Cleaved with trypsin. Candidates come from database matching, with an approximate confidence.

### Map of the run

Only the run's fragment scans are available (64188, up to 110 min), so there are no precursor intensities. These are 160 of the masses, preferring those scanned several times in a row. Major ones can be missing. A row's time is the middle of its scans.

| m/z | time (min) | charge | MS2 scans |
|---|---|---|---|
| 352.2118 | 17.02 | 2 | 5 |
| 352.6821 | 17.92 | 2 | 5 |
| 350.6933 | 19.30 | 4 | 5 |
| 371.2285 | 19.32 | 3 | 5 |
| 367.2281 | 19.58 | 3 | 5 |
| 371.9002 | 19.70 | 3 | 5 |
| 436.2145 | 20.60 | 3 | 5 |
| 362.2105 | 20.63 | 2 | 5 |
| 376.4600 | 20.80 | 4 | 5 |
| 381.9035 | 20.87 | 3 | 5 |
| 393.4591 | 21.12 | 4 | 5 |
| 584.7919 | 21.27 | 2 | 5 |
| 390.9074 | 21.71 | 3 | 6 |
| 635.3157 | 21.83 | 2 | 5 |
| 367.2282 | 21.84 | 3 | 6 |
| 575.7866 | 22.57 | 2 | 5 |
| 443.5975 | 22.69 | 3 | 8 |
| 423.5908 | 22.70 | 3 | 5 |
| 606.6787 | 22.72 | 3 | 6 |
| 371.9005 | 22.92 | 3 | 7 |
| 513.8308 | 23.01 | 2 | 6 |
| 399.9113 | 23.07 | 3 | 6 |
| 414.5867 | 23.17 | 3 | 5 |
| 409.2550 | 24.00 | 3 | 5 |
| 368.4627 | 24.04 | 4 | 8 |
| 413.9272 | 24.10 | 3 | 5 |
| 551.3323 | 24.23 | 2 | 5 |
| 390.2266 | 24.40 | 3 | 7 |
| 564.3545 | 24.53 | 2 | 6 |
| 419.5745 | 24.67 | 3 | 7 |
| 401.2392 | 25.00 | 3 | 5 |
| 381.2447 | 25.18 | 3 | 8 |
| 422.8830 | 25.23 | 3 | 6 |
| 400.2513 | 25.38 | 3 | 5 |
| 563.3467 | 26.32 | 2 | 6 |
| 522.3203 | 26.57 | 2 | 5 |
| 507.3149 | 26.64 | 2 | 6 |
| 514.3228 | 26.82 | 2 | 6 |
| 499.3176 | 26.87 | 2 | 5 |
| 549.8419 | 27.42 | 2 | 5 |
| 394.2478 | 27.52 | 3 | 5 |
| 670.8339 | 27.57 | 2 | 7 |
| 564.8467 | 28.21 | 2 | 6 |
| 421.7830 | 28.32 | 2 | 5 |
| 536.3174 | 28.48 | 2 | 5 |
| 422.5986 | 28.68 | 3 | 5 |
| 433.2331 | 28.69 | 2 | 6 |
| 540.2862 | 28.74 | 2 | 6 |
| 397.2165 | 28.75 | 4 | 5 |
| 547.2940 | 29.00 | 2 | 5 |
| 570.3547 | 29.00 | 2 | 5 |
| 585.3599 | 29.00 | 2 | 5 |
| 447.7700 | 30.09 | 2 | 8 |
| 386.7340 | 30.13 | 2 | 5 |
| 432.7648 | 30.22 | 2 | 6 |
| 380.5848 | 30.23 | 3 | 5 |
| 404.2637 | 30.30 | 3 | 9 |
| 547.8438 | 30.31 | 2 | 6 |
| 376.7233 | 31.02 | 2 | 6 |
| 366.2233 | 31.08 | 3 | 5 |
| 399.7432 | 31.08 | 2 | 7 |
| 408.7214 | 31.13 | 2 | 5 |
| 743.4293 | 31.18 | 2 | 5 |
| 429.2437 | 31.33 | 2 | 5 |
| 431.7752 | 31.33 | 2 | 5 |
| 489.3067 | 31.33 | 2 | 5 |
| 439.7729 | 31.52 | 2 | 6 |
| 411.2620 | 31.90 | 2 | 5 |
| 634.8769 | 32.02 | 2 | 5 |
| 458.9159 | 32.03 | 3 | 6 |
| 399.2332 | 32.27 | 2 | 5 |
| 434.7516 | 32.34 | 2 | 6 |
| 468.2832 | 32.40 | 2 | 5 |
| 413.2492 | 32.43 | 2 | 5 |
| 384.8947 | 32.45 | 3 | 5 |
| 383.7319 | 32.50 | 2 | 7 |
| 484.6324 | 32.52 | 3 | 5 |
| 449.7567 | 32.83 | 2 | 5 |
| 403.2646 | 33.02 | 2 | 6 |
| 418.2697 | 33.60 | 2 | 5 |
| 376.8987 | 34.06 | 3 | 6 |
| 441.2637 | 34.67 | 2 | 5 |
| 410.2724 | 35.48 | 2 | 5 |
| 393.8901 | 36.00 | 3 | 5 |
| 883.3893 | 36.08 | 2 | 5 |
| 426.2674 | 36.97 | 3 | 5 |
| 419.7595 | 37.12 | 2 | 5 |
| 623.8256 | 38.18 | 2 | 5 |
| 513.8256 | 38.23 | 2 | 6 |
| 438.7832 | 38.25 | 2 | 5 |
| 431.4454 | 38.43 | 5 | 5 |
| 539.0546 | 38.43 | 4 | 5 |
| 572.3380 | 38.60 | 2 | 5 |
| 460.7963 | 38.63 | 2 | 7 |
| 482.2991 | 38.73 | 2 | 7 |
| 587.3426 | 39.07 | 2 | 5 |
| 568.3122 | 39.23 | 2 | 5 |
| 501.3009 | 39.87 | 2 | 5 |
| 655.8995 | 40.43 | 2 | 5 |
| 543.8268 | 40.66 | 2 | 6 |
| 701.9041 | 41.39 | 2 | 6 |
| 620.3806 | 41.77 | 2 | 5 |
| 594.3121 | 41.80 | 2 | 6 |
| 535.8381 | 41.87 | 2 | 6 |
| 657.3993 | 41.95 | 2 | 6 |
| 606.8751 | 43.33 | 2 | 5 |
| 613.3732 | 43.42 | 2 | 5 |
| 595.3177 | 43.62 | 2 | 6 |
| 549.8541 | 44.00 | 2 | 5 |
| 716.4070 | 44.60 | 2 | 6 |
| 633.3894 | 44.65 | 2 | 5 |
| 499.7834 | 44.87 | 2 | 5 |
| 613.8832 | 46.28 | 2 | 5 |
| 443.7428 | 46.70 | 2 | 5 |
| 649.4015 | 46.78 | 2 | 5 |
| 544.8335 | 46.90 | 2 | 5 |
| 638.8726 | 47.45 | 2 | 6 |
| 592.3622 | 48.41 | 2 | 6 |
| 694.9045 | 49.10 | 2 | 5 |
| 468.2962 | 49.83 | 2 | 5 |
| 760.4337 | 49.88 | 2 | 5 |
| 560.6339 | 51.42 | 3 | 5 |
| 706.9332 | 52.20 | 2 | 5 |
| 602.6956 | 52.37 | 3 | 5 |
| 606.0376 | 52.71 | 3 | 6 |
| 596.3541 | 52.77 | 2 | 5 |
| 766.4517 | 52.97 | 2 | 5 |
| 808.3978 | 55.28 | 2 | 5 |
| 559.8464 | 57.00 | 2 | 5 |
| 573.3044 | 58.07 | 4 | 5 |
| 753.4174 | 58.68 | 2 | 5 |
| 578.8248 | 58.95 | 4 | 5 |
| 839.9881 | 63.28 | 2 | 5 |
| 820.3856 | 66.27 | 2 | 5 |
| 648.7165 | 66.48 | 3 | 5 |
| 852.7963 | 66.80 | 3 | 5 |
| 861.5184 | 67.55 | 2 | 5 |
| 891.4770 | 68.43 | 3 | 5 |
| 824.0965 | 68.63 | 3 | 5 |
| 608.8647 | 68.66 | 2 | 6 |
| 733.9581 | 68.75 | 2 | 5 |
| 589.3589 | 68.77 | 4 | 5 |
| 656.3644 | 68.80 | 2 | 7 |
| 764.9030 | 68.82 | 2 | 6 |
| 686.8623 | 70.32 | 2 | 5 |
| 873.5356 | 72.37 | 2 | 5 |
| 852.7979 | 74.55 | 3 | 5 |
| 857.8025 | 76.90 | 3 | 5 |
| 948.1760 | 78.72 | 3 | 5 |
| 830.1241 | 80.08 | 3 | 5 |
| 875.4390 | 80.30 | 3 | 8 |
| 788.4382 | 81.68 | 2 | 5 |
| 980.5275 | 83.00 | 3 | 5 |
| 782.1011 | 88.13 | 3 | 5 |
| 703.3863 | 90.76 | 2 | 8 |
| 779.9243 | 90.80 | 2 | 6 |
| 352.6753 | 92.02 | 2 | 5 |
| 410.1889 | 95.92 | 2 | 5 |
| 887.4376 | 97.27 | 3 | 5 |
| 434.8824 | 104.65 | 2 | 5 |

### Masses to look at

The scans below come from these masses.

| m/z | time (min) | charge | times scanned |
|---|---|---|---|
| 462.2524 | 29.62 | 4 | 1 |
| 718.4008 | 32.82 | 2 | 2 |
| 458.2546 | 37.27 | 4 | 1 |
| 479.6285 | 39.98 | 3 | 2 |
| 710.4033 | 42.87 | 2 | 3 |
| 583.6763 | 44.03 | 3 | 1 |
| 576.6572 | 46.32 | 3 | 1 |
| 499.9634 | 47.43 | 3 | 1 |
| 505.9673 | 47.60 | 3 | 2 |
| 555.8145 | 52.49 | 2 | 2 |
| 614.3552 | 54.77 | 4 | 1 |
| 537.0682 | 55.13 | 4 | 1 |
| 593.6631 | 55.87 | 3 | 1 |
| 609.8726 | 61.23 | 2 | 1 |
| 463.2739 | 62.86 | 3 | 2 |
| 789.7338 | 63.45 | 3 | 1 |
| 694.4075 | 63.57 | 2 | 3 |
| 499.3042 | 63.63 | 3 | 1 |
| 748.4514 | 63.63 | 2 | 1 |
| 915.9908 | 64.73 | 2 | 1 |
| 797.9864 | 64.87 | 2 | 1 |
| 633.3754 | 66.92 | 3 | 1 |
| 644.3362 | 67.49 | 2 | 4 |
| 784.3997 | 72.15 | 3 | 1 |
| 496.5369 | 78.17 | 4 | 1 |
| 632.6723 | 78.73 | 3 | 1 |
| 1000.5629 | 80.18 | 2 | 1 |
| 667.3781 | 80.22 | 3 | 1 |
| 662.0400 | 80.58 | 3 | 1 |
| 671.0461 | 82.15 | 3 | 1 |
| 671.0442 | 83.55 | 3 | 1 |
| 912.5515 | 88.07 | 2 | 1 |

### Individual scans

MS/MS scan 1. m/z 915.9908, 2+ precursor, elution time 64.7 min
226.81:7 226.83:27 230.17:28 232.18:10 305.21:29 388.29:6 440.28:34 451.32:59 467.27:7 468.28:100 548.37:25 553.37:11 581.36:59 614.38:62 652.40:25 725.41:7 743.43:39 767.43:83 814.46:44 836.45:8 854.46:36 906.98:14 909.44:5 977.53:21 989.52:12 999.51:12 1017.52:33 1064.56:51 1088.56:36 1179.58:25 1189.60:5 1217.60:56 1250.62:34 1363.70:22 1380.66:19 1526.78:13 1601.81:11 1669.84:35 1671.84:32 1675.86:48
Fragment ions: 305.21 (cleaved tag); 440.28 (a1); 451.32 (y1); 468.28 (b1); 553.37 (a2); 581.36 (b2); 614.38 (y2); 652.40 (b3); 725.41 (y3-H2O); 743.43 (y3); 767.43 (b4); 814.46 (y4); 836.45 (b5-H2O); 854.46 (b5); 906.98 (parent-H2O++); 977.53 (y5); 989.52 (a6); 999.51 (b6-H2O); 1017.52 (b6); 1064.56 (y6); 1088.56 (b7); 1179.58 (y7); 1189.60 (a8); 1217.60 (b8); 1250.62 (y8); 1363.70 (y9); 1380.66 (b9)
Match: [+304.2071]-YIADSYAEYK[+304.2071] [99%]

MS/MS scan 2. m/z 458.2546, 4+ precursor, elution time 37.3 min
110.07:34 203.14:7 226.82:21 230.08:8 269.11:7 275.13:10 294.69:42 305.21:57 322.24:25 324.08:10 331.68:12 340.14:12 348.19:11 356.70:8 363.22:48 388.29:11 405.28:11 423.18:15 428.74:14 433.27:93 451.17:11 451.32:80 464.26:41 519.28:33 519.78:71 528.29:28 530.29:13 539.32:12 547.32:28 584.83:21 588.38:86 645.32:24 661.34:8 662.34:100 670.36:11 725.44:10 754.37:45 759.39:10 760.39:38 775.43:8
Fragment ions: 110.07 (imm(H)); 230.08 (internal-ND); 269.11 (internal-MH); 275.13 (internal-HH); 294.69 (y2++); 305.21 (cleaved tag); 340.14 (internal-AMH); 363.22 (y3++); 405.28 (a1); 428.74 (y4++); 433.27 (b1); 451.32 (y1); 464.26 (y5++); 519.78 (y6-NH3++); 528.29 (y6++); 530.29 (b2-NH3); 547.32 (b2); 584.83 (y7++); 588.38 (y2); 645.32 (b3-NH3); 662.34 (b3); 725.44 (y3); 775.43 (b4)
Match: [+304.2071]-QNDLQAMHHK[+304.2071] [99%]

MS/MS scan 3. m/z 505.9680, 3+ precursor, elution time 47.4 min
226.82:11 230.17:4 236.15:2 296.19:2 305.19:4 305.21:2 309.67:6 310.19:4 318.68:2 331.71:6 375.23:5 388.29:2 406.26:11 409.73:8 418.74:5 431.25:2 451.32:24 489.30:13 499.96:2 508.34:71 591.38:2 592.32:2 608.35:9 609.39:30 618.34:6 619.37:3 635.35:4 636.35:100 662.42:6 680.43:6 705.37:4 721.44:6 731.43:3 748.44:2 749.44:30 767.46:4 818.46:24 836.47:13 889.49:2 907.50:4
Fragment ions: 296.19 (y3-H2O++); 305.19 (y3++); 305.21 (cleaved tag); 331.71 (y4-H2O++); 375.23 (y5-H2O++); 406.26 (b1); 451.32 (y1); 489.30 (b2-H2O); 499.96 (parent-H2O+++); 508.34 (y2); 591.38 (y3-H2O); 608.35 (a3); 609.39 (y3); 618.34 (b3-H2O); 636.35 (b3); 662.42 (y4-H2O); 680.43 (y4); 721.44 (a4); 731.43 (b4-H2O); 749.44 (b4); 767.46 (y5); 818.46 (b5-H2O); 836.47 (b5); 889.49 (b6-H2O); 907.50 (b6)
Match: [+304.2071]-TTELSATGK[+304.2071] [99%]

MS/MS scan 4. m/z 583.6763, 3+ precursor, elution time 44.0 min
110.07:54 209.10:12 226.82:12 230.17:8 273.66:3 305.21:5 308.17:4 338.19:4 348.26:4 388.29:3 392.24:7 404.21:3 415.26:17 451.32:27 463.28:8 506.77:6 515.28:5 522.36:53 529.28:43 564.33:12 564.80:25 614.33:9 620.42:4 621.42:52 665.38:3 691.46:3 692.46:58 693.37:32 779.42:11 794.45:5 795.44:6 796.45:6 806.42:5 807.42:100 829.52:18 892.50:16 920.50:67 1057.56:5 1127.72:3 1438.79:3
Fragment ions: 110.07 (imm(H)); 209.10 (internal-HA); 305.21 (cleaved tag); 308.17 (internal-HAV); 392.24 (b1); 415.26 (y5++); 451.32 (y1); 463.28 (b2); 522.36 (y2); 529.28 (b7++); 564.33 (b3); 564.80 (b8++); 614.33 (b9++); 621.42 (y3); 665.38 (a4); 692.46 (y4); 693.37 (b4); 779.42 (a5); 807.42 (b5); 829.52 (y5); 892.50 (a6); 920.50 (b6); 1057.56 (b7)
Match: [+304.2071]-SATENIHAVAK[+304.2071] [99%]

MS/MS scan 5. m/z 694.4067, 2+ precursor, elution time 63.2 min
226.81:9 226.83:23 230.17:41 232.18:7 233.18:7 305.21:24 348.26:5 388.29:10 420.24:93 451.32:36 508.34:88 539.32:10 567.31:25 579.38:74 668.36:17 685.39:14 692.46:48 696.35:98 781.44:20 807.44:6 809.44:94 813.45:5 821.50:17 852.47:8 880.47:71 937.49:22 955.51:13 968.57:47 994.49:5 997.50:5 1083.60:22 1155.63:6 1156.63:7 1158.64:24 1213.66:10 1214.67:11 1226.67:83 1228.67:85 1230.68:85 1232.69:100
Fragment ions: 305.21 (cleaved tag); 420.24 (b1); 451.32 (y1); 508.34 (y2); 539.32 (a2); 567.31 (b2); 579.38 (y3); 668.36 (a3); 692.46 (y4); 696.35 (b3); 781.44 (a4); 809.44 (b4); 821.50 (y5); 852.47 (a5); 880.47 (b5); 937.49 (b6); 968.57 (y6)
Match: [+304.2071]-DFELAGK[+304.2071] [99%]

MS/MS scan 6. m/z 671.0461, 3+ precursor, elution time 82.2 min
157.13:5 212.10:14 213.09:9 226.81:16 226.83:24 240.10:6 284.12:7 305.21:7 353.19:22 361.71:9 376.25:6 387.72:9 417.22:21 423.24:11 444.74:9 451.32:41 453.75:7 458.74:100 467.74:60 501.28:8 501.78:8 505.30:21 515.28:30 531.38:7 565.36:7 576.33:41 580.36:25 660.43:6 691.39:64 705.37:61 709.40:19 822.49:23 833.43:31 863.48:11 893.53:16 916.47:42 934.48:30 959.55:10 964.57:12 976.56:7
Fragment ions: 305.21 (cleaved tag); 376.25 (b1); 451.32 (y1); 505.30 (b2); 576.33 (b3); 580.36 (y2); 691.39 (y3-H2O); 705.37 (b4); 709.40 (y3); 822.49 (y4); 833.43 (b5); 893.53 (y5); 916.47 (b6-H2O); 934.48 (b6); 964.57 (y6)
Match: [+304.2071]-AEAEQTLAALT[+27.9949]EK[+304.2071] [90%]

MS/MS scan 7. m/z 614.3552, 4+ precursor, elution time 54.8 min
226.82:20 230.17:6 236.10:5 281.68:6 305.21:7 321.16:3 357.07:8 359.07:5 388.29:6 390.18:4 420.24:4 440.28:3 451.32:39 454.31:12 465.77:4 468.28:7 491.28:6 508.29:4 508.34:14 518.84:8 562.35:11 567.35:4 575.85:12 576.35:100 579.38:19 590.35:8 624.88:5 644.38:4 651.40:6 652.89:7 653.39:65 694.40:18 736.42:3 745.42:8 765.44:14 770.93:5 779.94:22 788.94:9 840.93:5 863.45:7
Fragment ions: 281.68 (y2-NH3++); 305.21 (cleaved tag); 451.32 (y1); 454.31 (b3++); 518.84 (b4++); 562.35 (y2-NH3); 567.35 (b5-H2O++); 576.35 (b5++); 579.38 (y2); 624.88 (b6++); 644.38 (b7-H2O++); 653.39 (b7++); 694.40 (y3); 736.42 (b9-H2O++); 745.42 (b9++); 765.44 (y4); 779.94 (b10-H2O++); 788.94 (b10++)
Match: [+304.2071]-GIK[+304.2071]EDPGPSSLADQK[+304.2071] [99%]

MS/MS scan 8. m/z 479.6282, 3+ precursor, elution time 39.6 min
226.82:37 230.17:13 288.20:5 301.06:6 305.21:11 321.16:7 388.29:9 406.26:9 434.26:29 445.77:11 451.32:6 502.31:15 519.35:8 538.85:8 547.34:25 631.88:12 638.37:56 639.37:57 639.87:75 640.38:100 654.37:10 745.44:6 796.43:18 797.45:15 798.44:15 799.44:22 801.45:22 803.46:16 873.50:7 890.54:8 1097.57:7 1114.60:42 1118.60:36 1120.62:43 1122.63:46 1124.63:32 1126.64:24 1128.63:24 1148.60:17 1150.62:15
Fragment ions: 305.21 (cleaved tag); 406.26 (a1); 434.26 (b1); 445.77 (y5++); 502.31 (y6++); 519.35 (a2); 538.85 (b4++); 547.34 (b2); 873.50 (y5-NH3); 890.54 (y5)
Match: [+304.2071]-ELPK[+304.2071]GER [90%]

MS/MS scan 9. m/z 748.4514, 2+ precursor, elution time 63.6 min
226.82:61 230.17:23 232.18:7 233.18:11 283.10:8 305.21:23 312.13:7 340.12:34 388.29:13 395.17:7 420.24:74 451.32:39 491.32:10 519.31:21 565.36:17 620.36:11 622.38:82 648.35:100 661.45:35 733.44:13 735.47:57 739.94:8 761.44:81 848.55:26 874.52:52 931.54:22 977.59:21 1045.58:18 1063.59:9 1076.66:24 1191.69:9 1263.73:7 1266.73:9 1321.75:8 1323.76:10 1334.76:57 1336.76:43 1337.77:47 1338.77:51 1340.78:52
Fragment ions: 305.21 (cleaved tag); 420.24 (b1); 451.32 (y1); 491.32 (a2); 519.31 (b2); 565.36 (y2); 620.36 (a3); 622.38 (y3); 648.35 (b3); 733.44 (a4); 735.47 (y4); 739.94 (parent-NH3++); 761.44 (b4); 848.55 (y5); 874.52 (b5); 931.54 (b6); 977.59 (y6); 1045.58 (b7); 1076.66 (y7)
Match: [+304.2071]-DVEILGNK[+304.2071] [99%]

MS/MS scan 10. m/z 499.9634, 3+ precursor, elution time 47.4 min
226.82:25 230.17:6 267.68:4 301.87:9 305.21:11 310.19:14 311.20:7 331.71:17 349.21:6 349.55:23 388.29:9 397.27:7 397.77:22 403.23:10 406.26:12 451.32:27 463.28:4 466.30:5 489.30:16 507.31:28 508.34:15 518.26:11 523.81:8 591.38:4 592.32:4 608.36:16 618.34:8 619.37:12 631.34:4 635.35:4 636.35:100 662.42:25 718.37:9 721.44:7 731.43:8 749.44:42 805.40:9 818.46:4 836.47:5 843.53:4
Compared with scan 3, this peptide measures about 18.01 Da lighter. The peaks in common include that scan's b1, b3, b4, b5, y1 and y2. Shifted by that mass: that scan's y3 to 591.38, y4 to 662.42.
Fragment ions: 305.21 (cleaved tag); 331.71 (y4++); 406.26 (b1); 451.32 (y1); 489.30 (b2-H2O); 507.31 (b2); 508.34 (y2); 591.38 (y3); 608.36 (a3); 618.34 (b3-H2O); 636.35 (b3); 662.42 (y4); 721.44 (a4); 731.43 (b4-H2O); 749.44 (b4); 818.46 (b5-H2O); 836.47 (b5)
Match: [+304.2071]-TTELSAT[-18.0106]GK[+304.2071] [90%]

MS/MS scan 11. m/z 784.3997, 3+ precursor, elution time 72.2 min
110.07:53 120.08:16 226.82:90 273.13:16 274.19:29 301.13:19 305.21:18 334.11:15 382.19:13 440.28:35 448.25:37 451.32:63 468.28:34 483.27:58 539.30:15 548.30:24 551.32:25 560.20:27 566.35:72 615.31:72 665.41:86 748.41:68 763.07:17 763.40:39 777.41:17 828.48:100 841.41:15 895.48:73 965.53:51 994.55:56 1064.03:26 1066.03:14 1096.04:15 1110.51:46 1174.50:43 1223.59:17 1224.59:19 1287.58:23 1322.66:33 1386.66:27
Fragment ions: 110.07 (imm(H)); 273.13 (internal-HY-CO); 301.13 (internal-HY); 305.21 (cleaved tag); 334.11 (internal-SMD); 440.28 (a1); 451.32 (y1); 468.28 (b1); 483.27 (y5++); 551.32 (b2-CH4SO); 560.20 (internal-PESMD); 566.35 (y2); 615.31 (b2); 665.41 (y3); 763.07 (parent-CH4SO+++); 763.40 (parent-CH4SO+++ M+1); 777.41 (b4-CH4SO); 828.48 (y4); 841.41 (b4); 965.53 (y5); 1110.51 (b7-CH4SO); 1174.50 (b7); 1223.59 (b8-CH4SO); 1224.59 (b8-CH4SO M+1); 1287.58 (b8); 1322.66 (b9-CH4SO); 1386.66 (b9)
Match: [+304.2071]-YM[+15.9949]PESMDIVHYVDK[+304.2071] [99%]

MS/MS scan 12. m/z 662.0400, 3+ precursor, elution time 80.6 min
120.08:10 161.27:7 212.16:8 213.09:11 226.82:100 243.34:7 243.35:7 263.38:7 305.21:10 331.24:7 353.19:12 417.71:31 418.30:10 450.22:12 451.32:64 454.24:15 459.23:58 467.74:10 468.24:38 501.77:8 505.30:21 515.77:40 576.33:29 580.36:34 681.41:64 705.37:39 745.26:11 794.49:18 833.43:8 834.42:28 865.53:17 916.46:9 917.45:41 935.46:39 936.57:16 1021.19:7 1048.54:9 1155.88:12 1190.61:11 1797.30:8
Relative to scan 6, this peptide measures about 27.02 Da lighter. Recurring here: that scan's b2, b3, b4, y1 and y2.
Fragment ions: 305.21 (cleaved tag); 451.32 (y1); 505.30 (b2); 576.33 (b3); 580.36 (y2); 681.41 (y3); 705.37 (b4); 794.49 (y4); 834.42 (b5); 865.53 (y5); 917.45 (b6-H2O); 935.46 (b6); 936.57 (y6); 1048.54 (b7); 1190.61 (b9)
Match: [+304.2071]-AEAEQ[+0.9840]TLAALTEK[+304.2071] [99%]

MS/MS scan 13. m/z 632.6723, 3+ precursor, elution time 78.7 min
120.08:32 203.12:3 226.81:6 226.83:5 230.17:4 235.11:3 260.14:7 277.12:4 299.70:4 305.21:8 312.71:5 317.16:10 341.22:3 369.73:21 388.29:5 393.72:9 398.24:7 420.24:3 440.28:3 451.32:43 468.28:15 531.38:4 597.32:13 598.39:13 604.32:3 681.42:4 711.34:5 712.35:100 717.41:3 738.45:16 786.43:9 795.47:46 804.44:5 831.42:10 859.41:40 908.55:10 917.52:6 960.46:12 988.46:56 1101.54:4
Fragment ions: 120.08 (imm(F)); 277.12 (internal-FE); 299.70 (y2++); 305.21 (cleaved tag); 341.22 (y3++); 369.73 (y4++); 398.24 (y5++); 440.28 (a1); 451.32 (y1); 468.28 (b1); 597.32 (b2); 598.39 (y2); 681.42 (y3); 712.35 (b3); 738.45 (y4); 795.47 (y5); 831.42 (a4); 859.41 (b4); 908.55 (y6); 960.46 (a5); 988.46 (b5); 1101.54 (b6)
Match: [+304.2071]-YEDFELGGT[-18.0106]FK[+304.2071] [90%]

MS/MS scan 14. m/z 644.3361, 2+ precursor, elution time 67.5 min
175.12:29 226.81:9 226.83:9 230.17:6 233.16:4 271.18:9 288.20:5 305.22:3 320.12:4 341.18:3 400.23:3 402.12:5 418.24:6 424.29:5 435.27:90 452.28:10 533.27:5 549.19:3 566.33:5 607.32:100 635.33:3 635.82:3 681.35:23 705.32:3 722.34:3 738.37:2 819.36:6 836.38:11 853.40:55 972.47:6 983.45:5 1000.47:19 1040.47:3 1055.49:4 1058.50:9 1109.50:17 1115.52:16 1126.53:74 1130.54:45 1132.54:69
Fragment ions: 175.12 (y1); 271.18 (y2-NH3); 288.20 (y2); 305.22 (cleaved tag); 320.12 (internal-GDF); 402.12 (internal-NDGD); 418.24 (y3-NH3); 424.29 (a1); 435.27 (y3); 452.28 (b1); 533.27 (y4-NH3); 566.33 (b2); 607.32 (y5); 635.33 (parent-H2O++); 635.82 (parent-NH3++); 681.35 (b3); 705.32 (y6-NH3); 722.34 (y6); 738.37 (b4); 819.36 (y7-NH3); 836.38 (y7); 853.40 (b5); 972.47 (a6); 1000.47 (b6)
Match: [+304.2071]-FNDGDFLR [99%]

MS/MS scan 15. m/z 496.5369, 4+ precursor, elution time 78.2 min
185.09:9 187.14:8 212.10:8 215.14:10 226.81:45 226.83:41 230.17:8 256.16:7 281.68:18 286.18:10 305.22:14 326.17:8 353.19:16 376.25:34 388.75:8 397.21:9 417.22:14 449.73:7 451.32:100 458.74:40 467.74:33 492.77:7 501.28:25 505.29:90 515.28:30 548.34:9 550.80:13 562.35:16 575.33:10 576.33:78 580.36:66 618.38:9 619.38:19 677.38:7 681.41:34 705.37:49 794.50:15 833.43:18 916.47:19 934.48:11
Relative to scan 12, this peptide measures about 0.98 Da lighter. The peaks in common include scan 12's b2, b3, b4, y1, y2, y3 and y4. Moved by the same mass: that scan's b5 to 833.43, b6 to 934.48.
Fragment ions: 187.14 (internal-TL-CO); 215.14 (internal-TL); 256.16 (internal-LAA); 281.68 (y2-H2O++); 286.18 (internal-TLA); 305.22 (cleaved tag); 376.25 (b1); 388.75 (y4-H2O++); 451.32 (y1); 505.29 (b2); 548.34 (a3); 562.35 (y2-H2O); 576.33 (b3); 580.36 (y2); 677.38 (a4); 681.41 (y3); 705.37 (b4); 794.50 (y4); 833.43 (b5); 916.47 (b6-H2O); 934.48 (b6)
Match: [+304.2071]-AEAEQTLAALTEK[+304.2071] [99%]

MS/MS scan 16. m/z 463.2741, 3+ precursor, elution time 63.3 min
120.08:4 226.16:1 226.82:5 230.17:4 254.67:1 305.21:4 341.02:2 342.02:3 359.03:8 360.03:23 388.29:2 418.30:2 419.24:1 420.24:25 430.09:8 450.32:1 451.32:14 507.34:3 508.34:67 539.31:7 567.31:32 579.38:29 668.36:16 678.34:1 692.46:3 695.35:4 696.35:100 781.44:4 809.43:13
The same neutral mass as scan 5, in a different charge state and at about the same time. Recurring here: scan 5's b1, b2, b3, b4, y1, y2, y3 and y4.
Fragment ions: 120.08 (imm(F)); 226.16 (y1++); 254.67 (y2++); 305.21 (cleaved tag); 420.24 (b1); 451.32 (y1); 508.34 (y2); 539.31 (a2); 567.31 (b2); 579.38 (y3); 668.36 (a3); 678.34 (b3-H2O); 692.46 (y4); 696.35 (b3); 781.44 (a4); 809.43 (b4)
Match: [+304.2071]-DFELAGK[+304.2071] [99%]

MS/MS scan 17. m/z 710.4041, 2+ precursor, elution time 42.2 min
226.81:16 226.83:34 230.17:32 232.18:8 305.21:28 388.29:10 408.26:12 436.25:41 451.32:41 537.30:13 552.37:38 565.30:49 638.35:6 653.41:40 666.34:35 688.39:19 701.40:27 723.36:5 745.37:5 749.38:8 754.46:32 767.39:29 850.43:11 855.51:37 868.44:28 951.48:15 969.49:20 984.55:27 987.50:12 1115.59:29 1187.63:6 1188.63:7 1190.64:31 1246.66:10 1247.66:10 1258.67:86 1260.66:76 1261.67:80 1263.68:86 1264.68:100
Fragment ions: 305.21 (cleaved tag); 408.26 (a1); 436.25 (b1); 451.32 (y1); 537.30 (a2); 552.37 (y2); 565.30 (b2); 638.35 (a3); 653.41 (y3); 666.34 (b3); 701.40 (parent-H2O++); 749.38 (b4-H2O); 754.46 (y4); 767.39 (b4); 850.43 (b5-H2O); 855.51 (y5); 868.44 (b5); 951.48 (b6-H2O); 969.49 (b6); 984.55 (y6)
Match: [+304.2071]-METTTTK[+304.2071] [99%]

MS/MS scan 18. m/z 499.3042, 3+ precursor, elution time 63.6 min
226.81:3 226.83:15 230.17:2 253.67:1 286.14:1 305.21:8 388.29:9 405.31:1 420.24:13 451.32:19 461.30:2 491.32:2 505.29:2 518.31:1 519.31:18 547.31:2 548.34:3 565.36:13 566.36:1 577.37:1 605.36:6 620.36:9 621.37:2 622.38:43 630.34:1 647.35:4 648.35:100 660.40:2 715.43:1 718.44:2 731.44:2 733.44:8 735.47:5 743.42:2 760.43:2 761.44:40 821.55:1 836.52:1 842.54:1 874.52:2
Same neutral mass as scan 9, at another charge and at about the same time. The peaks in common include that scan's b2, b3, b4, b5, y1, y2, y3 and y4.
Fragment ions: 305.21 (cleaved tag); 420.24 (b1); 451.32 (y1); 491.32 (a2); 519.31 (b2); 548.34 (y2-NH3); 565.36 (y2); 605.36 (y3-NH3); 620.36 (a3); 622.38 (y3); 630.34 (b3-H2O); 648.35 (b3); 718.44 (y4-NH3); 733.44 (a4); 735.47 (y4); 743.42 (b4-H2O); 761.44 (b4); 874.52 (b5)
Match: [+304.2071]-DVEILGNK[+304.2071] [99%]

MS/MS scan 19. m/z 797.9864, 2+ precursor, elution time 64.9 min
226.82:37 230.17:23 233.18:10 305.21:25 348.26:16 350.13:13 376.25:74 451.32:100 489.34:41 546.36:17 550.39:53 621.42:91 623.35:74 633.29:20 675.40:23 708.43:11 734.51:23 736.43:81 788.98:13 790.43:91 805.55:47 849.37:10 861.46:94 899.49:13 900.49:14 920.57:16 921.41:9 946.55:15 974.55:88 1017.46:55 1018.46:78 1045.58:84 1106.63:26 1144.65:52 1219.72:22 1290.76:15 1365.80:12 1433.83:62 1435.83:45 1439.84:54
Fragment ions: 305.21 (cleaved tag); 348.26 (a1); 376.25 (b1); 451.32 (y1); 489.34 (b2); 546.36 (b3); 550.39 (y2); 621.42 (y3); 675.40 (b4); 734.51 (y4); 788.98 (parent-H2O++); 790.43 (b5); 805.55 (y5); 861.46 (b6); 920.57 (y6); 946.55 (a7); 974.55 (b7); 1045.58 (b8); 1106.63 (y8); 1144.65 (b9); 1219.72 (y9)
Match: [+304.2071]-ALGEDAIAVK[+304.2071] [99%]
Further peaks fit a co-eluting peptide: [+304.2071]-GFNIYADSTVPATDESQNR [z=3] - 623.35 (b3); 633.29 (y5); 736.43 (b4); 849.37 (y7); 899.49 (b5); 1017.46 (y9)

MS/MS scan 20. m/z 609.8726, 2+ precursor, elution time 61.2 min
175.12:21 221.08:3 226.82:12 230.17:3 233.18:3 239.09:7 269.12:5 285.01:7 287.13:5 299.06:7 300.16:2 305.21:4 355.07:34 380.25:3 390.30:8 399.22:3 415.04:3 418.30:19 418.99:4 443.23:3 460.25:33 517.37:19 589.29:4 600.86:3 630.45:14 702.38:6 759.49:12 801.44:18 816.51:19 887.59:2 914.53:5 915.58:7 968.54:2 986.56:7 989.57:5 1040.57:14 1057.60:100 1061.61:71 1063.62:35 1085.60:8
Fragment ions: 175.12 (y1); 287.13 (y2-NH3); 300.16 (internal-IEG); 305.21 (cleaved tag); 390.30 (a1); 399.22 (internal-VIEG); 418.30 (b1); 443.23 (y4-NH3); 460.25 (y4); 517.37 (b2); 589.29 (y5); 600.86 (parent-H2O++); 630.45 (b3); 702.38 (y6); 759.49 (b4); 801.44 (y7); 816.51 (b5); 887.59 (a6); 915.58 (b6)
Match: [+304.2071]-IVIEGVER [99%]

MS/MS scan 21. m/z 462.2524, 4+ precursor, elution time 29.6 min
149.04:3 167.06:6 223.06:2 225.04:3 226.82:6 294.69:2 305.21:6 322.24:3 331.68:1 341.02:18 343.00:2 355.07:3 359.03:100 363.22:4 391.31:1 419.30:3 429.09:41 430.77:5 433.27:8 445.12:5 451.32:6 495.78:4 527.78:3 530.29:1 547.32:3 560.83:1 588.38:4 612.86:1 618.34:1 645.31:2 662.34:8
Relative to scan 2, the neutral mass is about 15.99 Da heavier. The peaks in common include scan 2's b1, b2, b3, y1, y2, y2++ and y3++.
Fragment ions: 294.69 (y2++); 305.21 (cleaved tag); 363.22 (y3++); 433.27 (b1); 451.32 (y1); 527.78 (y6-NH3++); 530.29 (b2-NH3); 547.32 (b2); 588.38 (y2); 645.31 (b3-NH3); 662.34 (b3)
Match: [+304.2071]-QNDLQAM[+15.9949]HHK[+304.2071] [99%]

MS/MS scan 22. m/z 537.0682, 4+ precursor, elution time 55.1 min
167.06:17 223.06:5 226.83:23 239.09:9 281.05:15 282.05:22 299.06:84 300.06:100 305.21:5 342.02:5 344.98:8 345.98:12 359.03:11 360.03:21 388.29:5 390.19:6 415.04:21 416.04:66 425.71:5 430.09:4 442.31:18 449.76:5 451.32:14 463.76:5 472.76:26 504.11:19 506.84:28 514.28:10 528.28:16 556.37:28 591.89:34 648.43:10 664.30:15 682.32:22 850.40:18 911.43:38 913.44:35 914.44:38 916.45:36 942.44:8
Fragment ions: 305.21 (cleaved tag); 390.19 (b8++); 425.71 (b9++); 442.31 (y2++); 451.32 (y1); 506.84 (y3++); 556.37 (y4++); 591.89 (y5++); 648.43 (y6++); 664.30 (b7-H2O); 682.32 (b7); 850.40 (b9)
Match: SHDGLTAPAIAVEK[+304.2071]K[+304.2071] [99%]

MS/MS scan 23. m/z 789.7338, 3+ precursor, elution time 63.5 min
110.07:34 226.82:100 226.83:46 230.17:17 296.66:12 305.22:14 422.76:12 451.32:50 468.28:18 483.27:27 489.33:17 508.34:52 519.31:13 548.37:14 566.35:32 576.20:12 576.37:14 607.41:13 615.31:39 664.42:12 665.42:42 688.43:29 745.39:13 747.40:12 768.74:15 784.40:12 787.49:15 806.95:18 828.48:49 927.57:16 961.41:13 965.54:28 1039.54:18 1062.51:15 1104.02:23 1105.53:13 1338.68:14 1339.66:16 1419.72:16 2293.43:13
Relative to scan 11, the neutral mass is about 16.00 Da heavier. The peaks in common include that scan's b1, b2, y1, y2, y3, y4, y5 and y5++.
Fragment ions: 110.07 (imm(H)); 305.22 (cleaved tag); 451.32 (y1); 468.28 (b1); 483.27 (y5++); 566.35 (y2); 576.20 (internal-PESM[+15.9949]D); 615.31 (b2); 665.42 (y3); 828.48 (y4); 965.54 (y5)
Match: [+304.2071]-YM[+15.9949]PESM[+15.9949]DIVHYVDK[+304.2071] [99%]

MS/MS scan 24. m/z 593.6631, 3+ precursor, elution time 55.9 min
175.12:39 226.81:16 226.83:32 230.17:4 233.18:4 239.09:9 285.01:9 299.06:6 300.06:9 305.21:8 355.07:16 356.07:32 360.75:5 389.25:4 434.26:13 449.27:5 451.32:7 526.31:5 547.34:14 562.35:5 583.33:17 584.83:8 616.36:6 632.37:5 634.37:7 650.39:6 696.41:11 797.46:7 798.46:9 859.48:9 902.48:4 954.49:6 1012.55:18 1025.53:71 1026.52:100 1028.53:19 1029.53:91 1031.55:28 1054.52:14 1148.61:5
Fragment ions: 175.12 (y1); 305.21 (cleaved tag); 389.25 (y3); 434.26 (b1); 526.31 (y4); 547.34 (b2); 583.33 (y5); 616.36 (b3-H2O); 634.37 (b3); 696.41 (y6); 859.48 (y7); 902.48 (b6-H2O)
Match: [+304.2071]-ELSQGTYLGHITR [99%]

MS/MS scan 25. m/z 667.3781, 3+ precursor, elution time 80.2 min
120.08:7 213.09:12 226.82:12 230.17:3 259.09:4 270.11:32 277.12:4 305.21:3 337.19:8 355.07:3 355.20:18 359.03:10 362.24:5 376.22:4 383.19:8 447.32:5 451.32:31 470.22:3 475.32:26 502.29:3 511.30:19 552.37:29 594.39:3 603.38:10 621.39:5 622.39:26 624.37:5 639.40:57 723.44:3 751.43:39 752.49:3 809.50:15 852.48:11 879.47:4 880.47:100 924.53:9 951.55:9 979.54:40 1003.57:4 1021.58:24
Fragment ions: 120.08 (imm(F)); 213.09 (internal-PD); 259.09 (internal-EE); 270.11 (internal-PDG); 277.12 (internal-FE); 305.21 (cleaved tag); 362.24 (b1); 383.19 (internal-PDGL); 447.32 (a2); 451.32 (y1); 470.22 (internal-PDGLS); 475.32 (b2); 502.29 (y7-H2O++); 511.30 (y7++); 552.37 (y2); 594.39 (a3); 621.39 (y3-H2O); 622.39 (b3); 639.40 (y3); 723.44 (a4); 751.43 (b4); 809.50 (y5); 852.48 (a5); 880.47 (b5); 924.53 (y6); 951.55 (a6); 979.54 (b6); 1003.57 (y7-H2O); 1021.58 (y7)
Match: [+304.2071]-GIFEEVPDGLSTK[+304.2071] [99%]

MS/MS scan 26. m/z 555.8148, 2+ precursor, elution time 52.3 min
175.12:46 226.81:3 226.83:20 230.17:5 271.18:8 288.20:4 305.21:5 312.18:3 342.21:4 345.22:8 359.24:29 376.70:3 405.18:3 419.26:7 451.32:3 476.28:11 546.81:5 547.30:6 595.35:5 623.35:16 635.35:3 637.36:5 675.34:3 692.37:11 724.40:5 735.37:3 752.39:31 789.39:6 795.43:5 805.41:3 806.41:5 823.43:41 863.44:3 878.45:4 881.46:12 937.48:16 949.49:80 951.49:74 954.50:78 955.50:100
Fragment ions: 175.12 (y1); 271.18 (y2-NH3); 288.20 (y2); 305.21 (cleaved tag); 342.21 (y3-NH3); 359.24 (y3); 405.18 (internal-GFEA); 419.26 (b1); 476.28 (b2); 546.81 (parent-H2O++); 547.30 (parent-NH3++); 595.35 (a3); 623.35 (b3); 635.35 (y5); 675.34 (y6-NH3); 692.37 (y6); 724.40 (a4); 735.37 (b4-NH3); 752.39 (b4); 795.43 (a5); 805.41 (b5-H2O); 823.43 (b5)
Match: [+304.2071]-NGFEALR [99%]

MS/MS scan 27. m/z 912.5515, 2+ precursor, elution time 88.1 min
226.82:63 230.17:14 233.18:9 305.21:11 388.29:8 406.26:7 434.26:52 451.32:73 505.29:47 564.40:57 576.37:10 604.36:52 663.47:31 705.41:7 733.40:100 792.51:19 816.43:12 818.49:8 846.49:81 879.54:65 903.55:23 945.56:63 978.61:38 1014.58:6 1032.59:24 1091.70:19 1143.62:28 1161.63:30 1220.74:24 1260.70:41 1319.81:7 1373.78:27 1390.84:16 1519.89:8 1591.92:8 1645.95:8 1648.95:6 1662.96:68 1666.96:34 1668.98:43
Fragment ions: 305.21 (cleaved tag); 406.26 (a1); 434.26 (b1); 451.32 (y1); 505.29 (b2); 564.40 (y2); 576.37 (a3); 604.36 (b3); 663.47 (y3); 705.41 (a4); 733.40 (b4); 792.51 (y4); 818.49 (a5); 846.49 (b5); 879.54 (y5); 903.55 (parent-H2O++); 945.56 (b6); 978.61 (y6); 1014.58 (b7-H2O); 1032.59 (b7); 1091.70 (y7); 1143.62 (b8-H2O); 1161.63 (b8); 1220.74 (y8); 1260.70 (b9); 1319.81 (y9); 1373.78 (b10); 1390.84 (y10)
Match: [+304.2071]-EAVEIVSEVLK[+304.2071] [99%]

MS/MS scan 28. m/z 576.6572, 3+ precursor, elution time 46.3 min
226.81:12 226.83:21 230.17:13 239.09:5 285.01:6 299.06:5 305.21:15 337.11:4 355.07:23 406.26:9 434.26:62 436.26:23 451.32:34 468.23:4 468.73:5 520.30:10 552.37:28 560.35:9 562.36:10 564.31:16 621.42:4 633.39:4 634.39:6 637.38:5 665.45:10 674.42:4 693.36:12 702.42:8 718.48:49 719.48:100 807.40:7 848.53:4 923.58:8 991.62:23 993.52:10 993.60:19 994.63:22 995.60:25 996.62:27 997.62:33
Fragment ions: 305.21 (cleaved tag); 436.26 (b1); 451.32 (y1); 552.37 (y2); 564.31 (b2); 665.45 (y3); 693.36 (b3); 807.40 (b4)
Match: [+304.2071]-MQENQQITK[+304.2071] [99%]

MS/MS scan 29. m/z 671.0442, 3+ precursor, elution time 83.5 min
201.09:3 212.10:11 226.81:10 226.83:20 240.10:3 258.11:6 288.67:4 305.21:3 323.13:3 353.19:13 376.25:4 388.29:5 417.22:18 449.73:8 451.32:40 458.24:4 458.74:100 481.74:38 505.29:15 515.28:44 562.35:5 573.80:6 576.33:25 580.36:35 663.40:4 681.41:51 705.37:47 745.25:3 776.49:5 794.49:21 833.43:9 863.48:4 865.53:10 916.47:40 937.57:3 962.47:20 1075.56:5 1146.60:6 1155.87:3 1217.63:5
The same precursor as scan 6. A modification may sit on another residue here, which would move the fragments between the two sites. Shared peaks include that scan's b1, b2, b3, b4, b5, y1 and y2.
Fragment ions: 201.09 (internal-EA); 240.10 (internal-EQ-H2O); 258.11 (internal-EQ); 305.21 (cleaved tag); 376.25 (b1); 451.32 (y1); 505.29 (b2); 562.35 (y2-H2O); 576.33 (b3); 580.36 (y2); 663.40 (y3-H2O); 681.41 (y3); 705.37 (b4); 776.49 (y4-H2O); 794.49 (y4); 833.43 (b5); 865.53 (y5); 962.47 (b6); 1075.56 (b7); 1146.60 (b8); 1217.63 (b9)
Match: [+304.2071]-AEAEQT[+27.9949]LAALTEK[+304.2071] [90%]

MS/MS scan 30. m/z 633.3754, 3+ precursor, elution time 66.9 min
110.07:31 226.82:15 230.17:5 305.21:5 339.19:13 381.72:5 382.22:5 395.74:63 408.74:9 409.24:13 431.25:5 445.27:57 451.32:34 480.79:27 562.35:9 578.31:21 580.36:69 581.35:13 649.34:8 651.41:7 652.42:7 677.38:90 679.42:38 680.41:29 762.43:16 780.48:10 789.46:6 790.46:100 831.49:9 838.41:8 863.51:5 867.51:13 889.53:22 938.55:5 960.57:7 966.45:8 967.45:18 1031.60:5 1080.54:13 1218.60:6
Fragment ions: 305.21 (cleaved tag); 451.32 (y1); 562.35 (y2-H2O); 578.31 (b3); 580.36 (y2); 677.38 (b4); 780.48 (y4); 790.46 (b5); 867.51 (y5); 889.53 (b6); 938.55 (y6); 960.57 (b7); 1031.60 (b8)
Match: [+304.2071]-GSEVLVAASTVEK[+304.2071] [99%]

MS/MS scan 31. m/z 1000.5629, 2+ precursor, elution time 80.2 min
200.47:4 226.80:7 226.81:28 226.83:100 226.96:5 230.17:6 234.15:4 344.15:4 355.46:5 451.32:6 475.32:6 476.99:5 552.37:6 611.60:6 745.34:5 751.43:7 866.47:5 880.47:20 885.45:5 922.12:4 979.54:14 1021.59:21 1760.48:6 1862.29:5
The same neutral mass as scan 25, in a different charge state and at about the same time. The peaks in common include scan 25's b2, b4, b5, b6, y1, y2 and y7.
Fragment ions: 451.32 (y1); 475.32 (b2); 552.37 (y2); 751.43 (b4); 880.47 (b5); 979.54 (b6); 1021.59 (y7)
Match: [+304.2071]-GIFEEVPDGLSTK[+304.2071] [99%]

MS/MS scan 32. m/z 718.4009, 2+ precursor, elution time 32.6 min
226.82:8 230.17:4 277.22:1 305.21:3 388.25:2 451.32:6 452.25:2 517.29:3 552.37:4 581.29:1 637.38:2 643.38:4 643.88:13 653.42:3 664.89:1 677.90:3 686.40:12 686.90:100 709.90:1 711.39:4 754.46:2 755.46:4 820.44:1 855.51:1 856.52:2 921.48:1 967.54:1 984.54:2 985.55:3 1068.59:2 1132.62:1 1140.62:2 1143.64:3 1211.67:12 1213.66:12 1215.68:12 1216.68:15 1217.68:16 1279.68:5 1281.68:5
Against scan 17, this peptide measures about 15.99 Da heavier. The peaks in common include scan 17's y1, y2, y3, y4, y5 and y6. Shifted by that mass: scan 17's b1 to 452.25, b2 to 581.29.
Fragment ions: 305.21 (cleaved tag); 451.32 (y1); 452.25 (b1); 517.29 (b2-CH4SO); 552.37 (y2); 581.29 (b2); 653.42 (y3); 686.40 (parent-CH4SO++); 754.46 (y4); 820.44 (b5-CH4SO); 855.51 (y5); 921.48 (b6-CH4SO); 984.54 (y6)
Match: [+304.2071]-M[+15.9949]ETTTTK[+304.2071] [90%]

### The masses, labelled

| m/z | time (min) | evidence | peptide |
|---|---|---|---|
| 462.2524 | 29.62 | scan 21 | [+304.2071]-QNDLQAM[+15.9949]HHK[+304.2071] |
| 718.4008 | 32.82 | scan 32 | [+304.2071]-M[+15.9949]ETTTTK[+304.2071] |
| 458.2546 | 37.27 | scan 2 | [+304.2071]-QNDLQAMHHK[+304.2071] |
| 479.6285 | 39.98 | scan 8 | [+304.2071]-ELPK[+304.2071]GER |
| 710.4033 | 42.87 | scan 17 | [+304.2071]-METTTTK[+304.2071] |
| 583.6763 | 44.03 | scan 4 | [+304.2071]-SATENIHAVAK[+304.2071] |
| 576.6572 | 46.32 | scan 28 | [+304.2071]-MQENQQITK[+304.2071] |
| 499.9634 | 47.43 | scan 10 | [+304.2071]-TTELSAT[-18.0106]GK[+304.2071] |
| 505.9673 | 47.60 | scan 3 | [+304.2071]-TTELSATGK[+304.2071] |
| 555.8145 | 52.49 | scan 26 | [+304.2071]-NGFEALR |
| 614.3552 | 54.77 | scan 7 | [+304.2071]-GIK[+304.2071]EDPGPSSLADQK[+304.2071] |
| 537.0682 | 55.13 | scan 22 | SHDGLTAPAIAVEK[+304.2071]K[+304.2071] |
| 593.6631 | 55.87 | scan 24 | [+304.2071]-ELSQGTYLGHITR |
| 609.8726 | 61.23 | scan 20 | [+304.2071]-IVIEGVER |
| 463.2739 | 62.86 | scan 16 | [+304.2071]-DFELAGK[+304.2071] |
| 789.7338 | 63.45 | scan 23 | [+304.2071]-YM[+15.9949]PESM[+15.9949]DIVHYVDK[+304.2071] |
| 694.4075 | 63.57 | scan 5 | [+304.2071]-DFELAGK[+304.2071] |
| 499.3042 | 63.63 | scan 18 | [+304.2071]-DVEILGNK[+304.2071] |
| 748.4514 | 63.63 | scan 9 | [+304.2071]-DVEILGNK[+304.2071] |
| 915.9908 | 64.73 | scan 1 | [+304.2071]-YIADSYAEYK[+304.2071] |
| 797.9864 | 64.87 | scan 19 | [+304.2071]-ALGEDAIAVK[+304.2071] |
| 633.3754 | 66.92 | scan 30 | [+304.2071]-GSEVLVAASTVEK[+304.2071] |
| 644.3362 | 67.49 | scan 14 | [+304.2071]-FNDGDFLR |
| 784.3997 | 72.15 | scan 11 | [+304.2071]-YM[+15.9949]PESMDIVHYVDK[+304.2071] |
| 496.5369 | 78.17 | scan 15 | [+304.2071]-AEAEQTLAALTEK[+304.2071] |
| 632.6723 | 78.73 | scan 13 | [+304.2071]-YEDFELGGT[-18.0106]FK[+304.2071] |
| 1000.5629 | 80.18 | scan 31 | [+304.2071]-GIFEEVPDGLSTK[+304.2071] |
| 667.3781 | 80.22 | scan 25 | [+304.2071]-GIFEEVPDGLSTK[+304.2071] |
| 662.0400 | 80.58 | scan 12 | [+304.2071]-AEAEQ[+0.9840]TLAALTEK[+304.2071] |
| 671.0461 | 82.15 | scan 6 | [+304.2071]-AEAEQTLAALT[+27.9949]EK[+304.2071] |
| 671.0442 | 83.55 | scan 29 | [+304.2071]-AEAEQT[+27.9949]LAALTEK[+304.2071] |
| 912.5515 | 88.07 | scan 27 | [+304.2071]-EAVEIVSEVLK[+304.2071] |